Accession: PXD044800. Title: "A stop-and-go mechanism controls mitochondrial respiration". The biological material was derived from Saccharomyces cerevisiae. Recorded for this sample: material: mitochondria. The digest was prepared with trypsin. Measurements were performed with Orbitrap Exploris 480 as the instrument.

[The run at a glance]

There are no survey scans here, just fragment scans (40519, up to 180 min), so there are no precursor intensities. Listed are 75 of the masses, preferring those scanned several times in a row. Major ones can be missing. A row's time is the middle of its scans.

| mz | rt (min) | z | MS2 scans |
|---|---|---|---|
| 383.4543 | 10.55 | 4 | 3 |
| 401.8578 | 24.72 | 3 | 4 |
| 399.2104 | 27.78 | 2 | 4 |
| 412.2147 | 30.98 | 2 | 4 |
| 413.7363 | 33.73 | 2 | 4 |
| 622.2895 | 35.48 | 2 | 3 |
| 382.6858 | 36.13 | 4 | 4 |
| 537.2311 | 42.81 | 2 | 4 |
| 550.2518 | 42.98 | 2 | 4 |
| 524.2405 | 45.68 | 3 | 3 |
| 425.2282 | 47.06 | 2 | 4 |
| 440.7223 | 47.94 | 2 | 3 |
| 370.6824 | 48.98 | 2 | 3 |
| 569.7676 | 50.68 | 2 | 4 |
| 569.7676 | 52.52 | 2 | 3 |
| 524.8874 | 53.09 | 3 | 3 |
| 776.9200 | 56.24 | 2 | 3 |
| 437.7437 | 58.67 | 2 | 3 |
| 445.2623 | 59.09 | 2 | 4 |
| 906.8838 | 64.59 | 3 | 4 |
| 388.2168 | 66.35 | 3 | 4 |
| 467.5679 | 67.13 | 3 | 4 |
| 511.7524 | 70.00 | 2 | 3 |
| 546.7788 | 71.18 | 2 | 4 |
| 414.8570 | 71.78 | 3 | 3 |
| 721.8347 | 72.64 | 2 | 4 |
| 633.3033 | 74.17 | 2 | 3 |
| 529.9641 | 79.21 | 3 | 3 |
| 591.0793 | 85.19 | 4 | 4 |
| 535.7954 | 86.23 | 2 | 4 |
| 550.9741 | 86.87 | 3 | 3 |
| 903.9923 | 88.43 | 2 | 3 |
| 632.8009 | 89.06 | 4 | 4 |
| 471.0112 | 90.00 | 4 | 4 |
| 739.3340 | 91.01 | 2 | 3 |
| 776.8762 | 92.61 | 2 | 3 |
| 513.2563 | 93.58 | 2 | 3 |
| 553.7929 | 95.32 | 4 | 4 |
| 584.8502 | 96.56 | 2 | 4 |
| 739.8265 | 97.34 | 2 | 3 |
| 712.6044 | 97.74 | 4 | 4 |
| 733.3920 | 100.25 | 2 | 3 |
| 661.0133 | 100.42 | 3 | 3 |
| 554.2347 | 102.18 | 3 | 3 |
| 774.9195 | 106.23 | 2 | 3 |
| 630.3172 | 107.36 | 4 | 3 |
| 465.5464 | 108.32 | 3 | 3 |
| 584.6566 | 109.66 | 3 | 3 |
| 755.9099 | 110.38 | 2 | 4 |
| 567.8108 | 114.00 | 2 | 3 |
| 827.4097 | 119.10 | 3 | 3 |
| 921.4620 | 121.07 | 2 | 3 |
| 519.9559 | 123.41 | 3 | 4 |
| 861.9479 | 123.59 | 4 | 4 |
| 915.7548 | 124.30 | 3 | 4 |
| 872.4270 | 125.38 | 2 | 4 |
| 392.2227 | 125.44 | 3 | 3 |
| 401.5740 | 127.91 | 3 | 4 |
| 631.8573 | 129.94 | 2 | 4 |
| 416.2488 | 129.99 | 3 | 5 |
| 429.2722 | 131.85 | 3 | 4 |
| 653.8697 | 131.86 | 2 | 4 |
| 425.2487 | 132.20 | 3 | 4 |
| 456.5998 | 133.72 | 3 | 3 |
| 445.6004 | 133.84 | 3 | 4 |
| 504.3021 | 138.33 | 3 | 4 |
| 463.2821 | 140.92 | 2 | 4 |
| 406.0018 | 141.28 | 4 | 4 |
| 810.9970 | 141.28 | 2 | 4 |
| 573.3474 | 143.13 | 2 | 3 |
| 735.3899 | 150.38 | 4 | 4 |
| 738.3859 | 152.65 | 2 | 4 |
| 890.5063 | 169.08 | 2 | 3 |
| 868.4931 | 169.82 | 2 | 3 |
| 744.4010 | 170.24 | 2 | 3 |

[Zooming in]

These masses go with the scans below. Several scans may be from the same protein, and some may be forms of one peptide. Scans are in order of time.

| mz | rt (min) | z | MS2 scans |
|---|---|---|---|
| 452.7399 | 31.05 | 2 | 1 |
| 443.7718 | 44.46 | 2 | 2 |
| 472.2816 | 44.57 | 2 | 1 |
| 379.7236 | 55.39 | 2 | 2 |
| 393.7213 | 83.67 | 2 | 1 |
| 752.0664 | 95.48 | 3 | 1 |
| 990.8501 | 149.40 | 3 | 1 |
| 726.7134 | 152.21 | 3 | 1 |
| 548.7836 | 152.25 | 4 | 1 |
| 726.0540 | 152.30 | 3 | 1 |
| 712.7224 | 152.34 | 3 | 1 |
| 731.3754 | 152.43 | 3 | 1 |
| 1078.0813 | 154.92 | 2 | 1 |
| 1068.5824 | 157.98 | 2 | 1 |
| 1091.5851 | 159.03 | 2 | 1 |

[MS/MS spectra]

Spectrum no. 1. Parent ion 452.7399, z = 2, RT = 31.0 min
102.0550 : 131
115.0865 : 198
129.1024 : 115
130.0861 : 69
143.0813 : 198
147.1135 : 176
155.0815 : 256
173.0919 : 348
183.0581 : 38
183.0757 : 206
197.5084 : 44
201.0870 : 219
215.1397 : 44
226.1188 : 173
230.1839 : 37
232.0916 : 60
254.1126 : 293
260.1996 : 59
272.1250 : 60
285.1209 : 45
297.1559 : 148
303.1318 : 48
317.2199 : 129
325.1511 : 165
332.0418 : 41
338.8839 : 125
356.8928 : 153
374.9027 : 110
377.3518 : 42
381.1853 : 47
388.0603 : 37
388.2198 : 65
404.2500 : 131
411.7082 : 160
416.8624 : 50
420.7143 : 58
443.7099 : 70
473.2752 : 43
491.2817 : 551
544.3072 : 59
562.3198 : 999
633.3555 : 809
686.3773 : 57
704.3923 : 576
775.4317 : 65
Ion assignments: 562.3198 y6, 633.3555 y7, 704.3923 y8, 491.2817 y5, 173.0919 a2, 254.1126 b3-H2O, 201.0870 b2, 183.0757 b2-H2O, 115.0865 int. AA-CO, 143.0813 int. AA, 147.1135 y1, 325.1511 b4-H2O, 102.0550 a1, 404.2500 y4, 317.2199 y3, 129.1024 y1-H2O, 130.0861 y1-NH3, 388.2198 y9++, 775.4317 y9, 272.1250 b3, 232.0916 int. SSG, 260.1996 y2, 544.3072 y6-H2O, 686.3773 y8-H2O, 303.1318 int. ASSG, 473.2752 y5-H2O
Possible identities:
* EAAAASSGLK, 0.99
From: ATP synthase subunit delta, mitochondrial (ATP16, Q12165)

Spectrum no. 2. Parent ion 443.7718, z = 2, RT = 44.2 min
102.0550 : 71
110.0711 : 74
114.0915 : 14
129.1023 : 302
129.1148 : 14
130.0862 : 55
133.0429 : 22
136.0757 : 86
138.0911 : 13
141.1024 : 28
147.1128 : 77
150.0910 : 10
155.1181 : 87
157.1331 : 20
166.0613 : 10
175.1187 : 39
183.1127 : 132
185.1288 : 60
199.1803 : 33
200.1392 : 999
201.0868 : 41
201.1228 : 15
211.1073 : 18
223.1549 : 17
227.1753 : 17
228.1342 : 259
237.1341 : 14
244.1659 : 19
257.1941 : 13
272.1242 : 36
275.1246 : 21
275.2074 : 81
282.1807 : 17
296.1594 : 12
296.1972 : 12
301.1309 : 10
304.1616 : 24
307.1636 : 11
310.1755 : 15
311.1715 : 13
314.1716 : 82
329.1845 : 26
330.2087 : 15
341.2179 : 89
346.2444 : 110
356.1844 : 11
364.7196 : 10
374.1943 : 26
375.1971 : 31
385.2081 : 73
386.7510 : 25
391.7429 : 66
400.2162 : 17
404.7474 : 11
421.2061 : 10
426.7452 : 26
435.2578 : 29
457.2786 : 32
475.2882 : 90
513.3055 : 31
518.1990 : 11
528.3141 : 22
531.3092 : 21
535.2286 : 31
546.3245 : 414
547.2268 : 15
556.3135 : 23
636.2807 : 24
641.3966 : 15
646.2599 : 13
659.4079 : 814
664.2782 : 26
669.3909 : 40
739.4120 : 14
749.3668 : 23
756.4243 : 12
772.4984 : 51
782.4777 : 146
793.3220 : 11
Ion assignments: 200.1392 a2, 659.4079 y6, 546.3245 y5, 129.1023 y1-H2O, 228.1342 b2, 346.2444 y3, 475.2882 y4, 341.2179 b3, 314.1716 int. LAE, 275.2074 y2, 147.1128 y1, 385.2081 int. LAEA, 102.0550 imm(E), 185.1288 int. LA, 130.0862 y1-NH3, 772.4984 y7, 201.0868 int. AE, 272.1242 int. AEA, 199.1803 int. LL-CO, 457.2786 y4-H2O, 435.2578 precursor-NH3++, 329.1845 int. EAK, 386.7510 y7++, 528.3141 y5-H2O, 157.1331 int. LA-CO, 211.1073 b2-NH3, 400.2162 int. AEAK, 227.1753 int. LL, 330.2087 y6++, 641.3966 y6-H2O, 311.1715 int. EAK-H2O, 296.1594 int. LAE-H2O
Possible identities:
* NLLAEAKK, 0.99
From: ATP synthase subunit delta, mitochondrial (ATP16, Q12165) (or a close relative)

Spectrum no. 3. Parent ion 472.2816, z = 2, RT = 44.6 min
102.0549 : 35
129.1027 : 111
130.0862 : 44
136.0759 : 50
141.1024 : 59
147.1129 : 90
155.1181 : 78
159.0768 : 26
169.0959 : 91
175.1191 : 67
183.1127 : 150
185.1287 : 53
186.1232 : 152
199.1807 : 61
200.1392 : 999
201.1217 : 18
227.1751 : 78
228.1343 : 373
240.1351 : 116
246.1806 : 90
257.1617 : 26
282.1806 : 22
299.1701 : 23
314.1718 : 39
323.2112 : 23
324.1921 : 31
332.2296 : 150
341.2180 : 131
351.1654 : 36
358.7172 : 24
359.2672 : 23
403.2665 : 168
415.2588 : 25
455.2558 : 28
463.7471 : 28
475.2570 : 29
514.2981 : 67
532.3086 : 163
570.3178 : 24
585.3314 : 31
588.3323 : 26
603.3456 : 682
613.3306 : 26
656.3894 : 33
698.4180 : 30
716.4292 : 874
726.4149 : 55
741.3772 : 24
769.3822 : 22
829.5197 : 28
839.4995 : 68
Compared with scan 2, the neutral mass is about 57.02 Da heavier. Shared peaks include that scan's b2, b3 and y1. Shifted by that mass: that scan's y2 to 332.2296, y3 to 403.2665, y4 to 532.3086, y5 to 603.3456, y6 to 716.4292.
Ion assignments: 200.1392 a2, 716.4292 y6, 603.3456 y5, 228.1343 b2, 403.2665 y3, 532.3086 y4, 332.2296 y2, 341.2180 b3, 129.1027 y1-H2O, 147.1129 y1, 227.1751 int. LL, 514.2981 y4-H2O, 199.1807 int. LL-CO, 185.1287 int. LA, 130.0862 y1-NH3, 314.1718 int. LAE, 102.0549 imm(E), 324.1921 b3-NH3, 585.3314 y5-H2O, 698.4180 y6-H2O, 829.5197 y7, 257.1617 int. AK(cam), 415.2588 y7++, 358.7172 y6++, 323.2112 b3-H2O
Possible identities:
* NLLAEAK(cam)K, 0.90
From: ATP synthase subunit delta, mitochondrial (ATP16, Q12165) (or a close relative)

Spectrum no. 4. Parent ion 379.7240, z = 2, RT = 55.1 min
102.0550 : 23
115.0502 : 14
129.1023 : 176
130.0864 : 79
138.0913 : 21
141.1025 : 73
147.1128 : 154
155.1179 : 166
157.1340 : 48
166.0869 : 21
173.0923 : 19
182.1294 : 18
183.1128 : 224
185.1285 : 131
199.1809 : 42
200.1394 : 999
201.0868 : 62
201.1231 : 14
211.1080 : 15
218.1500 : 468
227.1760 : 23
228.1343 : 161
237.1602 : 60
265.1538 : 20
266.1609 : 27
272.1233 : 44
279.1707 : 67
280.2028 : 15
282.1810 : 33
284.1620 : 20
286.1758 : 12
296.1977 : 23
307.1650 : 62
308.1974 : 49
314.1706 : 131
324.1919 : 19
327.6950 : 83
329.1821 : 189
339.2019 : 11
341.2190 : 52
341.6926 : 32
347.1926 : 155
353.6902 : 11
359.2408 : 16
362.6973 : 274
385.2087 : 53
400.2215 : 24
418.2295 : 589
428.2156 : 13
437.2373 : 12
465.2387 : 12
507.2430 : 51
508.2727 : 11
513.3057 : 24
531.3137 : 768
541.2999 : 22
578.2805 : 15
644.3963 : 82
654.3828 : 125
Compared with scan 2, the neutral mass is about 128.10 Da lighter. Shared peaks include that scan's b2, b3 and y1. Moved by the same mass, divided by the ion's charge: that scan's y3 to 218.1500 (y2 here), y4 to 347.1926 (y3 here), y5 to 418.2295 (y4 here), y6 to 531.3137 (y5 here), y6++ to 266.1609 (y5++ here).
Ion assignments: 200.1394 a2, 531.3137 y5, 418.2295 y4, 218.1500 y2, 329.1821 y3-H2O, 129.1023 y1-H2O, 228.1343 b2, 347.1926 y3, 147.1128 y1, 185.1285 int. LA, 314.1706 int. LAE, 644.3963 y6, 130.0864 y1-NH3, 201.0868 int. AE, 385.2087 int. LAEA, 341.2190 b3, 157.1340 int. LA-CO, 272.1233 int. AEA, 199.1809 int. LL-CO, 266.1609 y5++, 513.3057 y5-H2O, 400.2215 y4-H2O, 227.1760 int. LL, 102.0550 imm(E), 541.2999 b5, 324.1919 b3-NH3, 173.0923 int. AE-CO, 211.1080 b2-NH3, 201.1231 y2-NH3
Possible identities:
* NLLAEAK, 0.99
From: ATP synthase subunit delta, mitochondrial (ATP16, Q12165) (or a close relative)

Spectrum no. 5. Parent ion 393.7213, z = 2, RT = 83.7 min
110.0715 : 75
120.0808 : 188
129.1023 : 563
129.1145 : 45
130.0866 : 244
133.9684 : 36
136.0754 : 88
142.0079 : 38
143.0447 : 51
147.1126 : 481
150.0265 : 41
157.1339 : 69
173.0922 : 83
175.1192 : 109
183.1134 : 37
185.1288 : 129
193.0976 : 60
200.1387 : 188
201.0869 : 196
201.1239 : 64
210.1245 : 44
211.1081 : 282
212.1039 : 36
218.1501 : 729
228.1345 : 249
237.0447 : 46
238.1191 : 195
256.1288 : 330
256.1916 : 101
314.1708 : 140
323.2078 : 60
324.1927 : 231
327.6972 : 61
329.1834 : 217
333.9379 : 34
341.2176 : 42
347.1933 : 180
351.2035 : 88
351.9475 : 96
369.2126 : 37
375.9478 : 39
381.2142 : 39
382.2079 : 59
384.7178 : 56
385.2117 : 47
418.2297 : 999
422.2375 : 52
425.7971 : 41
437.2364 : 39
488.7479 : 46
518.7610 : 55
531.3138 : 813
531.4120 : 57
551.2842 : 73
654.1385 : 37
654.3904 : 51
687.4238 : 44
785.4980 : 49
Relative to scan 4, this peptide measures about 27.99 Da heavier. Recurring here: that scan's y1, y2, y3, y4 and y5. Moved by the same mass: scan 4's b2 to 256.1288, b3 to 369.2126.
Ion assignments: 418.2297 y4, 531.3138 y5, 218.1501 y2, 129.1023 y1-H2O, 147.1126 y1, 256.1288 b2, 228.1345 a2, 130.0866 y1-NH3, 329.1834 y3-H2O, 201.0869 int. AE, 238.1191 b2-H2O, 200.1387 y2-H2O, 347.1933 y3, 314.1708 int. LAE, 185.1288 int. LA, 351.2035 b3-H2O, 173.0922 int. AE-CO, 551.2842 b5-H2O, 157.1339 int. LA-CO, 201.1239 y2-NH3, 384.7178 precursor-H2O++, 422.2375 b4-H2O, 143.0447 b1, 385.2117 precursor-NH3++, 341.2176 a3, 369.2126 b3
Possible identities:
* (fo)-NLLAEAK, 0.85
From: ATP synthase subunit delta, mitochondrial (ATP16, Q12165) (or a close relative)

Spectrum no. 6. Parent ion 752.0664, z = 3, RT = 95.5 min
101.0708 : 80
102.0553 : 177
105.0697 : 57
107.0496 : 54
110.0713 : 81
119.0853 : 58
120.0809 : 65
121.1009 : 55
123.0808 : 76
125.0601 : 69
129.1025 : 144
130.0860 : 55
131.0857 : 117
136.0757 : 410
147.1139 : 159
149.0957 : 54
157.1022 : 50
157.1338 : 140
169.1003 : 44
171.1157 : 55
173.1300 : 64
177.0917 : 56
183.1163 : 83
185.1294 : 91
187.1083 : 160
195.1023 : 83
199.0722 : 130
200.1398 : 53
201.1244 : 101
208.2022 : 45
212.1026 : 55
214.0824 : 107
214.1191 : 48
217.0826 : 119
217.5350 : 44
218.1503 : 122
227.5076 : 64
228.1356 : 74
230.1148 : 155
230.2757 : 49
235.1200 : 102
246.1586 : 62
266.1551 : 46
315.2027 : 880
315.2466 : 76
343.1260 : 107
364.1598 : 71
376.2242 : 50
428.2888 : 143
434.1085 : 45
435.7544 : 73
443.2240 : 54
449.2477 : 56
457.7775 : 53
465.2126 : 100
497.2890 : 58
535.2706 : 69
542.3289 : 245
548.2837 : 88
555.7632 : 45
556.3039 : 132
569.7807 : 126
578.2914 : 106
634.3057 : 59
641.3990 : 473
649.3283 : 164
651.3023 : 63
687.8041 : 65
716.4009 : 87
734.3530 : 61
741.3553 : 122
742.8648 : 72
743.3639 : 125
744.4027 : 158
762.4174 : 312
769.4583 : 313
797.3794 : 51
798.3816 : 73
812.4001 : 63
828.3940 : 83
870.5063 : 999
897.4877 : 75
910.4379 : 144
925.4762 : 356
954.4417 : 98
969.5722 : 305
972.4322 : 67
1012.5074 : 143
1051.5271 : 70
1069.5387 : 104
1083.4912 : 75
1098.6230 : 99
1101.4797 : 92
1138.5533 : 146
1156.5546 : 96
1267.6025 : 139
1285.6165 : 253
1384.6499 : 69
Ion assignments: 870.5063 y8, 315.2027 y3, 641.3990 y6, 136.0757 imm(Y), 925.4762 b8, 769.4583 y7, 762.4174 b7, 969.5722 y9, 1285.6165 b12, 542.3289 y5, 102.0553 imm(E), 649.3283 b6, 147.1139 y1, 744.4027 b7-H2O, 230.1148 int. TQ, 1138.5533 b11-H2O, 129.1025 y1-H2O, 428.2888 y4, 1012.5074 b9, 157.1338 a2, 1267.6025 b12-H2O, 199.0722 int. SE-H2O, 569.7807 b11-H2O++, 743.3639 b14++, 218.1503 y2, 741.3553 int. PHETLY, 217.0826 int. SE, 578.2914 int. PHETL, 1069.5387 b10, 235.1200 int. PH, 201.1244 y2-NH3, 465.2126 int. PHET, 1098.6230 y10, 1156.5546 b11, 185.1294 b2, 548.2837 b5, 110.0713 imm(H), 101.0708 imm(Q), 897.4877 a8, 228.1356 int. QV, 798.3816 b15-H2O++, 435.7544 y8++, 364.1598 int. PHE, 1051.5271 b10-H2O, 535.2706 b10++, 1384.6499 b13, 734.3530 b14-H2O++, 634.3057 b12-H2O++, 130.0860 y1-NH3, 212.1026 int. TQ-H2O, 443.2240 int. TQVN, 200.1398 y2-H2O, 214.1191 int. VN
Possible identities:
* ALPHETLYSGSEVTQVNLPAK, 0.90
From: ATP synthase subunit delta, mitochondrial (ATP16, Q12165)

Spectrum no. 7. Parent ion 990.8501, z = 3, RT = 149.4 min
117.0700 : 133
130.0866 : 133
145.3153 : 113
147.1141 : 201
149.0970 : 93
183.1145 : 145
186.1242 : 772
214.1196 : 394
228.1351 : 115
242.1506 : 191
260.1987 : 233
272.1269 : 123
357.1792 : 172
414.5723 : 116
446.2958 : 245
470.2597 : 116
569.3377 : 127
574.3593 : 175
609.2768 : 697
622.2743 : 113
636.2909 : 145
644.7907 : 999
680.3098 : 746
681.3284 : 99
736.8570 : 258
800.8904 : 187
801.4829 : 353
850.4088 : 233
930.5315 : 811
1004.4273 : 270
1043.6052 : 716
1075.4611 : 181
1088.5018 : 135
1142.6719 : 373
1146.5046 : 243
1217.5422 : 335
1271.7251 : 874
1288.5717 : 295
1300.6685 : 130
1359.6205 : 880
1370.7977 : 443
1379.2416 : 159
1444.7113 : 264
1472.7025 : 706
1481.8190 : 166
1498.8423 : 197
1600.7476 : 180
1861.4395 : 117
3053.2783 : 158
Ion assignments: 644.7907 b13++, 1359.6205 b14, 1271.7251 y11, 930.5315 y8, 186.1242 a2, 680.3098 b14++, 1043.6052 y9, 1472.7025 b15, 609.2768 b12++, 1370.7977 y12, 214.1196 b2, 1142.6719 y10, 801.4829 y7, 1217.5422 b12, 1288.5717 b13, 1444.7113 a15, 736.8570 b15++, 446.2958 y4, 260.1987 y2, 850.4088 b17++, 147.1141 y1, 1498.8423 y13, 242.1506 int. IQ, 800.8904 b16++, 1600.7476 b16, 574.3593 y5, 357.1792 int. QVE, 1481.8190 y13-NH3, 1379.2416 y26++, 636.2909 b13-NH3++, 1088.5018 b11, 130.0866 y1-NH3, 272.1269 int. EAA, 470.2597 int. IQVE, 228.1351 int. QV
Possible identities:
* NVSSSDAREAAEAAIQVEVLENLQSVLK, 0.99
From: ATP synthase subunit delta, mitochondrial (ATP16, Q12165)

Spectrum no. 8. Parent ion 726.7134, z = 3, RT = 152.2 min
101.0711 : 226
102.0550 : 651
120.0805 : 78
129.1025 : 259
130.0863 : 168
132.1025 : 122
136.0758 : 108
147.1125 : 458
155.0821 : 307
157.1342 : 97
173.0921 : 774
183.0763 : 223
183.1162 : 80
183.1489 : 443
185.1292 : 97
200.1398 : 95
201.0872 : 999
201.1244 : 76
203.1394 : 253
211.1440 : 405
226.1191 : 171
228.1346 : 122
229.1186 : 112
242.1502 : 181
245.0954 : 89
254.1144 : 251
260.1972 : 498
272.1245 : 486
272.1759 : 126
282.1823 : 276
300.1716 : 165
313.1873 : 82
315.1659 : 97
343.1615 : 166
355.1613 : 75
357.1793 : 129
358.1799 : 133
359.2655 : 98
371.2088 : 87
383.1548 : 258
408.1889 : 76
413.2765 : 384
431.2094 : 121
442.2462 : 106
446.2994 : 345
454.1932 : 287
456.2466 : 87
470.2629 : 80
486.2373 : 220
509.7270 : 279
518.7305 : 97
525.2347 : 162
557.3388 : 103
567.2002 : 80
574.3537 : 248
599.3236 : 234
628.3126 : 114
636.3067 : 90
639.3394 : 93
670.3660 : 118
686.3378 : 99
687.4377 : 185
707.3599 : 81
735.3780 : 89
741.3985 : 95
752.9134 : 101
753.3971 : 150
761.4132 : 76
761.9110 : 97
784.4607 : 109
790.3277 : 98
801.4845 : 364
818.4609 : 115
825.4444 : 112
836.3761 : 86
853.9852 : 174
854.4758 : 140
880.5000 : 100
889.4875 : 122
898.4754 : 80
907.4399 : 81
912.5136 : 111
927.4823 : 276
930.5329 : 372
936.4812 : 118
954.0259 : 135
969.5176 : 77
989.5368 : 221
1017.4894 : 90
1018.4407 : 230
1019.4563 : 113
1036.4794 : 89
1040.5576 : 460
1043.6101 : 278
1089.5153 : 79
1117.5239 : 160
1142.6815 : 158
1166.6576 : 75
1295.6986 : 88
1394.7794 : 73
Compared with scan 7, this peptide measures about 792.41 Da lighter. Recurring here: that scan's y1, y2, y4, y5, y7, y8, y9 and y10.
Ion assignments: 201.0872 b2, 173.0921 a2, 102.0550 a1, 260.1972 y2, 272.1245 b3, 147.1125 y1, 930.5329 y8, 801.4845 y7, 446.2994 y4, 454.1932 b5-H2O, 1043.6101 y9, 129.1025 y1-H2O, 383.1548 b4-H2O, 254.1144 b3-H2O, 574.3537 y5, 1018.4407 b10-H2O, 101.0711 imm(Q), 183.0763 b2-H2O, 989.5368 y18++, 687.4377 y6, 242.1502 int. IQ, 130.0863 y1-NH3, 343.1615 int. AAEA, 525.2347 b6-H2O, 1117.5239 b11-H2O, 1142.6815 y10, 753.3971 y13-NH3++, 954.0259 y17++, 357.1793 int. LEN, 889.4875 y16++, 228.1346 int. QV, 818.4609 y14++, 912.5136 y8-H2O, 784.4607 y7-NH3, 557.3388 y5-NH3, 752.9134 y13-H2O++, 359.2655 y3, 315.1659 int. QSV, 157.1342 int. AI-CO, 185.1292 int. AI, 761.9110 y13++, 200.1398 int. QV-CO, 639.3394 y11-H2O++, 1295.6986 y11, 456.2466 int. VLEN, 313.1873 int. AIQ, 470.2629 int. LENL
Possible identities:
* EAAEAAIQVEVLENLQSVLK and an aluminium ion in place of three protons (+23.958 Da), position not fixed by the fragments, 0.90
From: ATP synthase subunit delta, mitochondrial (ATP16, Q12165)

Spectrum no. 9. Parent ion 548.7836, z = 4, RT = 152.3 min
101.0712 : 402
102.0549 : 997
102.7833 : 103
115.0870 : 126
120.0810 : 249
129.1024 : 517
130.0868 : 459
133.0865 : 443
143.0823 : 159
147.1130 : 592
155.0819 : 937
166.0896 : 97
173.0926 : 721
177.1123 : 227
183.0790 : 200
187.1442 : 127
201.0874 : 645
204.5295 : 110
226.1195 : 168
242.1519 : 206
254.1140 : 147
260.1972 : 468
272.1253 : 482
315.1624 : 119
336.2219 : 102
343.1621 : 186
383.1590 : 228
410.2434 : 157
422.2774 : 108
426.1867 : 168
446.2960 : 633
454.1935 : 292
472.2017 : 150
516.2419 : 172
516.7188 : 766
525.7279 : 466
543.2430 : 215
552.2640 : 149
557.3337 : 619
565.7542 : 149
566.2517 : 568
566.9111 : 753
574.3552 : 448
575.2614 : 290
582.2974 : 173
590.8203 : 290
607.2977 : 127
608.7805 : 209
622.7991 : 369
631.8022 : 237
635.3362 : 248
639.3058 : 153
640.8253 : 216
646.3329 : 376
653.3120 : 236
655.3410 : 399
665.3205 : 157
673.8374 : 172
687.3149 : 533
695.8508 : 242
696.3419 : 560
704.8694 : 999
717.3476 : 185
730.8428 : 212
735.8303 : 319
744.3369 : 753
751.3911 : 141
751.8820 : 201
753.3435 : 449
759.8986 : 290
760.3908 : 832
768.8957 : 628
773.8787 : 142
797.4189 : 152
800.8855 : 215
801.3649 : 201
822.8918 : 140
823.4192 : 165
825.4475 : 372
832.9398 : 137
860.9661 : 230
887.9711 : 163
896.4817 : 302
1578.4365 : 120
Relative to scan 8, the neutral mass is about 13.99 Da heavier. The peaks in common include scan 8's b2, b3, y1, y2, y4 and y5. Moved by the same mass, divided by the ion's charge: scan 8's y13++ to 768.8957, y14++ to 825.4475, y16++ to 896.4817.
Ion assignments: 704.8694 y12++, 102.0549 a1, 760.3908 y13-NH3++, 173.0926 a2, 201.0874 b2, 446.2960 y4, 768.8957 y13++, 557.3337 y5-NH3, 147.1130 y1, 129.1024 y1-H2O, 272.1253 b3, 260.1972 y2, 130.0868 y1-NH3, 574.3552 y5, 101.0712 imm(Q), 655.3410 y11++, 646.3329 y11-H2O++, 825.4475 y14++, 896.4817 y16++, 454.1935 b5-H2O, 759.8986 y13-H2O++, 860.9661 y15++, 383.1590 b4-H2O, 543.2430 b6, 242.1519 int. IQ, 183.0790 b2-H2O, 343.1621 int. AAEA, 887.9711 y16-NH3++, 143.0823 int. AA, 472.2017 b5, 254.1140 b3-H2O, 115.0870 int. AA-CO
Possible identities:
* EAAEAAIQVEVLENLQSVLK plus a calcium ion in place of two protons (+37.947 Da), site not determined, 0.90
From: ATP synthase subunit delta, mitochondrial (ATP16, Q12165)

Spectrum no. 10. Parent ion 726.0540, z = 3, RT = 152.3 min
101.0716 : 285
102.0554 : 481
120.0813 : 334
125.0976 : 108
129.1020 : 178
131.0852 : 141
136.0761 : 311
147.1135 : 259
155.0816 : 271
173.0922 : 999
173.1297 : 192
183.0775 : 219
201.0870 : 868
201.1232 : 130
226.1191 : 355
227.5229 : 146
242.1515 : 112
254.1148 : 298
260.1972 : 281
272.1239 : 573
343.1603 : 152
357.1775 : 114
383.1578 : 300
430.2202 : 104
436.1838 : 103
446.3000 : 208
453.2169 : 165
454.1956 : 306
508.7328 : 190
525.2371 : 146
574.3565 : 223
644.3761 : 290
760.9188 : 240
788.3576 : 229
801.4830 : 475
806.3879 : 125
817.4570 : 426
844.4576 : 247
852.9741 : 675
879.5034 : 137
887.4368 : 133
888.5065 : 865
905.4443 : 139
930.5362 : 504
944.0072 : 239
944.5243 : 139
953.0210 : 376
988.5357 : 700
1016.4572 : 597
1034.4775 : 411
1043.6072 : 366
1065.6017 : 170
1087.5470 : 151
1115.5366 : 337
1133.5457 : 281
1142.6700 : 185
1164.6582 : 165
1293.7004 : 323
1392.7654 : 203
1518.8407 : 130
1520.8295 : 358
Against scan 8, this peptide measures about 1.98 Da lighter. Recurring here: that scan's y1, y2, y4, y5, y7, y8, y9 and y10. Moved by the same mass, divided by the ion's charge: scan 8's y11 to 1293.7004, y13++ to 760.9188, y14++ to 817.4570, y16++ to 888.5065, y17++ to 953.0210.
Ion assignments: 173.0922 a2, 201.0870 b2, 888.5065 y16++, 988.5357 y18++, 852.9741 y15++, 1016.4572 b10-H2O, 272.1239 b3, 930.5362 y8, 102.0554 a1, 801.4830 y7, 817.4570 y14++, 1034.4775 b10, 953.0210 y17++, 1043.6072 y9, 1520.8295 y13, 1115.5366 b11-H2O, 1293.7004 y11, 454.1956 b5-H2O, 383.1578 b4-H2O, 254.1148 b3-H2O, 101.0716 imm(Q), 260.1972 y2, 1133.5457 b11, 147.1135 y1, 844.4576 y15-NH3++, 760.9188 y13++, 944.0072 y17-H2O++, 574.3565 y5, 183.0775 b2-H2O, 446.3000 y4, 1392.7654 y12, 1142.6700 y10, 129.1020 y1-H2O, 343.1603 int. AAEA, 525.2371 b6-H2O, 357.1775 int. LEN, 242.1515 int. IQ
Possible identities:
* EAAEAAIQVEVLENLQSVLK with a sodium ion in place of a proton (+21.982 Da); the site is not settled, 0.90
From: ATP synthase subunit delta, mitochondrial (ATP16, Q12165)

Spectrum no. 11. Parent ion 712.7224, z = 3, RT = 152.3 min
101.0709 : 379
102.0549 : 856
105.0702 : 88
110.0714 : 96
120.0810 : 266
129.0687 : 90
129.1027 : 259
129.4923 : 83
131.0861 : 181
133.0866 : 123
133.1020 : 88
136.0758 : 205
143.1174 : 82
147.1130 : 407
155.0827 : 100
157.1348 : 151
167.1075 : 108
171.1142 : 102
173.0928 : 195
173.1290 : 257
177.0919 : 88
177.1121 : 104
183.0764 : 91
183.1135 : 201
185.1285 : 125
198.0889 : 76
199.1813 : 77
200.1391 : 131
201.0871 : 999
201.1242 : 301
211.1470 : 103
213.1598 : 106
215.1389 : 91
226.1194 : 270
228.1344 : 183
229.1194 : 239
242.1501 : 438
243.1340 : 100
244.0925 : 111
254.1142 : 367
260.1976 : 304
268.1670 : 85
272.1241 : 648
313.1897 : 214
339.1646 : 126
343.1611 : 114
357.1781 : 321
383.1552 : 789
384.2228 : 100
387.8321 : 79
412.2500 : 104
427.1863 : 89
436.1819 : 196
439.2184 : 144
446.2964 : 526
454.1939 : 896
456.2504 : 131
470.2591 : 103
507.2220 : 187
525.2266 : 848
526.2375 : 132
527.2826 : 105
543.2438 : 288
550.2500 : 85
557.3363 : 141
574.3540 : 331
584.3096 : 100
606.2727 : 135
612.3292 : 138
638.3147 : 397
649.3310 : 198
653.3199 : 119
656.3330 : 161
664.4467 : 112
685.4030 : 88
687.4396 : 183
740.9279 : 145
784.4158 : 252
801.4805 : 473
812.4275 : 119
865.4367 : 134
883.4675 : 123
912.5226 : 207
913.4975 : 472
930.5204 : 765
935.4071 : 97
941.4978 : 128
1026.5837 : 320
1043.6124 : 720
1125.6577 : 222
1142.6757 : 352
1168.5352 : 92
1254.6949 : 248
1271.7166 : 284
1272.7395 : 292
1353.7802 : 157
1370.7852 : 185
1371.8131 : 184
Ion assignments: none
Possible identities: unassigned

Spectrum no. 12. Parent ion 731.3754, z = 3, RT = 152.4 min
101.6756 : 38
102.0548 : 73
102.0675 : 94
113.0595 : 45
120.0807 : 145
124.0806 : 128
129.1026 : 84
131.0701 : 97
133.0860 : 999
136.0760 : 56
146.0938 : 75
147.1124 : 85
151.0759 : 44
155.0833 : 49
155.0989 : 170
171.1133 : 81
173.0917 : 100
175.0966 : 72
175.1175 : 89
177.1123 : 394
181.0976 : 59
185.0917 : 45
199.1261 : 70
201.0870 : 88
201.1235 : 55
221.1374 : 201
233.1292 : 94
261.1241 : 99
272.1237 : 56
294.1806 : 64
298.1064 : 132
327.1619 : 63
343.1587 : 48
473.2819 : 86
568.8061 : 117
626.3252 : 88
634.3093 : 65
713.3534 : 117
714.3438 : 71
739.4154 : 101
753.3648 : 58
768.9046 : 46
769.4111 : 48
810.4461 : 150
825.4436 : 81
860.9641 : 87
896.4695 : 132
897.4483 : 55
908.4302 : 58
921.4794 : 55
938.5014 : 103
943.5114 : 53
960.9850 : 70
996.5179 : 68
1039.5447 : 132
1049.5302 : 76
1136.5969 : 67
Ion assignments: 896.4695 y16++, 173.0917 a2, 201.0870 b2, 860.9641 y15++, 147.1124 y1, 129.1026 y1-H2O, 825.4436 y14++, 102.0548 a1, 960.9850 y17++, 996.5179 y18++, 272.1237 b3, 769.4111 y13++ 13C, 768.9046 y13++
Possible identities:
* EAAEAAIQVEVLENLQSVLK with a calcium ion in place of two protons (+37.947 Da); the site is not settled, 0.40
From: ATP synthase subunit delta, mitochondrial (ATP16, Q12165), if the peptide is right

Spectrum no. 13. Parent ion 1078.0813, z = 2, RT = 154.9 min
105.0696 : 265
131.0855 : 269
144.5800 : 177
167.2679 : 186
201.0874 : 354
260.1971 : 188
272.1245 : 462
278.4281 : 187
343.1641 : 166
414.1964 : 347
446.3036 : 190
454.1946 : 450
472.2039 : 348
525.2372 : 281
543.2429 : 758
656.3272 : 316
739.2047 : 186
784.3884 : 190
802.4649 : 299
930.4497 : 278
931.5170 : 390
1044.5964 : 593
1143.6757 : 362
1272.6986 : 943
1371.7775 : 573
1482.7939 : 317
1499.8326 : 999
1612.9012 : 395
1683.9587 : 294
Compared with scan 10, the neutral mass is about 20.99 Da lighter. Shared peaks include that scan's b2, b3, y2 and y4. Moved by the same mass: scan 10's y11 to 1272.6986, y12 to 1371.7775, y13 to 1499.8326.
Ion assignments: 1499.8326 y13, 1272.6986 y11, 543.2429 b6, 1044.5964 y9, 1371.7775 y12, 272.1245 b3, 454.1946 b5-H2O, 1612.9012 y14, 931.5170 y8, 1143.6757 y10, 201.0874 b2, 472.2039 b5, 1482.7939 y13-NH3, 656.3272 b7, 802.4649 y7, 1683.9587 y15, 525.2372 b6-H2O, 784.3884 b8, 446.3036 y4, 260.1971 y2, 343.1641 int. AAEA
Possible identities:
* EAAEAAIQVEVLEN(deam)LQSVLK, 0.55
* EAAEAAIQVEVLENLQ(deam)SVLK, 0.40
These differ only in where the modification sits.
From: ATP synthase subunit delta, mitochondrial (ATP16, Q12165)

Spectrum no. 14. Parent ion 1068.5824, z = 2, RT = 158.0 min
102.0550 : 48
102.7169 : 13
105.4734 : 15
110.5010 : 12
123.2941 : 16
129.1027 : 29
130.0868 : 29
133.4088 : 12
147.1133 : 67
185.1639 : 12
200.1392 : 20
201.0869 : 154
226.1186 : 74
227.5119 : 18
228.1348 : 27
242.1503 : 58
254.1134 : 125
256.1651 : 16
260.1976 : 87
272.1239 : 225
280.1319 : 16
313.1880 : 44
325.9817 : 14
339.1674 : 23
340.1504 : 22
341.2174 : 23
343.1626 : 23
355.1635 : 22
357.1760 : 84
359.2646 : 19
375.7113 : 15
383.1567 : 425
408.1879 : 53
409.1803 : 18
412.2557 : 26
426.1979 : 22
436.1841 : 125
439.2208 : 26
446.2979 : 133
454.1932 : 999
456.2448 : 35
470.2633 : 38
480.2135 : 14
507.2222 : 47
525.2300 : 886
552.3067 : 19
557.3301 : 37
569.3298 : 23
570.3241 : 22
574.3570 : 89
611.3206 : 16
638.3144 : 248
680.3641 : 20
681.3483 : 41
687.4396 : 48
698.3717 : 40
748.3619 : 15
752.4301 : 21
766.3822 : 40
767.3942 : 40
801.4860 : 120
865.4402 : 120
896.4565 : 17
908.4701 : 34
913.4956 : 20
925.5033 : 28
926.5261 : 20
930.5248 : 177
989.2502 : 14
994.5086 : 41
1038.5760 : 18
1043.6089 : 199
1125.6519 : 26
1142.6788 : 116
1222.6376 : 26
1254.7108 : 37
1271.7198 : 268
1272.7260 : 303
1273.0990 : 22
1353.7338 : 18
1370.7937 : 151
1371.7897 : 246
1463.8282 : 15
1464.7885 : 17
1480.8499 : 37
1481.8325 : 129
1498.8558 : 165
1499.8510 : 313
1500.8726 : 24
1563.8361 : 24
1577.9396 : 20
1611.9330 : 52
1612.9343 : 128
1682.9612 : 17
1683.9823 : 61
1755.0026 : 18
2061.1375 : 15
Against scan 10, the neutral mass is about 39.99 Da lighter. Shared peaks include scan 10's y1, y2, y4, y5, y7, y8, y9 and y10.
Ion assignments: 454.1932 b5, 525.2300 b6, 383.1567 b4, 1272.7260 y11 13C, 1271.7198 y11, 638.3144 b7, 1371.7897 y12 13C, 272.1239 b3, 1043.6089 y9, 930.5248 y8, 1498.8558 y13, 201.0869 b2, 1370.7937 y12, 446.2979 y4, 1481.8325 y13-NH3, 254.1134 b3-H2O, 436.1841 b5-H2O, 865.4402 b9, 801.4860 y7, 1142.6788 y10, 574.3570 y5, 260.1976 y2, 357.1760 int. QVE, 147.1133 y1, 242.1503 int. IQ, 1611.9330 y14, 687.4396 y6, 102.0550 a1, 507.2222 b6-H2O, 313.1880 int. AIQ, 470.2633 int. IQVE, 557.3301 y5-NH3, 1480.8499 y13-H2O, 456.2448 int. QVEV, 129.1027 y1-H2O, 130.0868 y1-NH3, 228.1348 int. QV, 412.2557 int. AIQV, 1125.6519 y10-NH3, 341.2174 int. IQV, 339.1674 int. QVE-H2O, 426.1979 a5, 355.1635 a4, 913.4956 y8-NH3, 200.1392 int. QV-CO, 359.2646 y3, 1682.9612 y15, 256.1651 int. AAI, 748.3619 b8-H2O
Possible identities:
* EAAE(-h2o)AAIQVEVLENLQSVLK, 0.85
From: ATP synthase subunit delta, mitochondrial (ATP16, Q12165)

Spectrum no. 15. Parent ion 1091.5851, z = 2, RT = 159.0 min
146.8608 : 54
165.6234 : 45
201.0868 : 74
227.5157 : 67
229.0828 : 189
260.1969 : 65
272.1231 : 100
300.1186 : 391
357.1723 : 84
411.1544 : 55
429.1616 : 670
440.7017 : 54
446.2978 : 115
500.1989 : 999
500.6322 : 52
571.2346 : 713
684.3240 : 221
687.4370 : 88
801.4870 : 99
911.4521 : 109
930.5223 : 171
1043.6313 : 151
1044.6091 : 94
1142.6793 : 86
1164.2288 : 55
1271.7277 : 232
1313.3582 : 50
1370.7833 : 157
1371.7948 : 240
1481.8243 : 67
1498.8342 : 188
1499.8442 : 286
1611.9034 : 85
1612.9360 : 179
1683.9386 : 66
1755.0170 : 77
Against scan 8, the neutral mass is about 4.04 Da heavier. Recurring here: scan 8's y2, y4, y6, y7, y8 and y10.
Ion assignments: 500.1989 b5, 571.2346 b6, 429.1616 b4, 300.1186 b3, 1499.8442 y13 13C, 1371.7948 y12 13C, 1271.7277 y11, 684.3240 b7, 229.0828 b2, 1498.8342 y13, 930.5223 y8, 1370.7833 y12, 446.2978 y4, 911.4521 b9, 272.1231 a3, 801.4870 y7, 687.4370 y6, 1142.6793 y10, 1611.9034 y14, 201.0868 a2, 1481.8243 y13-NH3, 260.1969 y2, 411.1544 b4-H2O
Possible identities:
* (fo)-EAAEAAIQVEVLENLQSVLK, 0.90
From: ATP synthase subunit delta, mitochondrial (ATP16, Q12165)

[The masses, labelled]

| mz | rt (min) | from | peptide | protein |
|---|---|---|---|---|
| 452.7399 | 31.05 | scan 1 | EAAAASSGLK | ATP16 |
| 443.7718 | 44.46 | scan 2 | NLLAEAKK | ATP16 (or a close relative) |
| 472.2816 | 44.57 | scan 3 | NLLAEAK(cam)K | ATP16 (or a close relative) |
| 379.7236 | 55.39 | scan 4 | NLLAEAK | ATP16 (or a close relative) |
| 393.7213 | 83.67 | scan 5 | (fo)-NLLAEAK | ATP16 (or a close relative) |
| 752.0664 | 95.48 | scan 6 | ALPHETLYSGSEVTQVNLPAK | ATP16 |
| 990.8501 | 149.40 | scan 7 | NVSSSDAREAAEAAIQVEVLENLQSVLK | ATP16 |
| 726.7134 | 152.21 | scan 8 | EAAEAAIQVEVLENLQSVLK plus an aluminium ion in place of three protons (+23.958 Da), site not determined | ATP16 |
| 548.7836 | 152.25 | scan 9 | EAAEAAIQVEVLENLQSVLK plus a calcium ion in place of two protons (+37.947 Da), site not determined | ATP16 |
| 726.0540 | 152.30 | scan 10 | EAAEAAIQVEVLENLQSVLK plus a sodium ion in place of a proton (+21.982 Da), site not determined | ATP16 |
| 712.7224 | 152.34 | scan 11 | not assigned | - |
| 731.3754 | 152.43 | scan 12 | EAAEAAIQVEVLENLQSVLK with a calcium ion in place of two protons (+37.947 Da) (unlocalised) (only a guess) | ATP16, if the peptide is right |
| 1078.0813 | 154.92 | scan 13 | EAAEAAIQVEVLEN(deam)LQSVLK (site uncertain) | ATP16 |
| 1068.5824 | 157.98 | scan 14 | EAAE(-h2o)AAIQVEVLENLQSVLK | ATP16 |
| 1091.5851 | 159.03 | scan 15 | (fo)-EAAEAAIQVEVLENLQSVLK | ATP16 |

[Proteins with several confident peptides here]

- Scans 1, 2, 3, 4, 5, 6, 7, 8, 9, 10, 13, 14 and 15: 6 peptides of ATP synthase subunit delta, mitochondrial (ATP16, Q12165). These scans cover residues 24-33, 37-57 and 125-160 of its 160 residues. 2 of the peptides could also come from a close relative. Scan 12 may belong here too.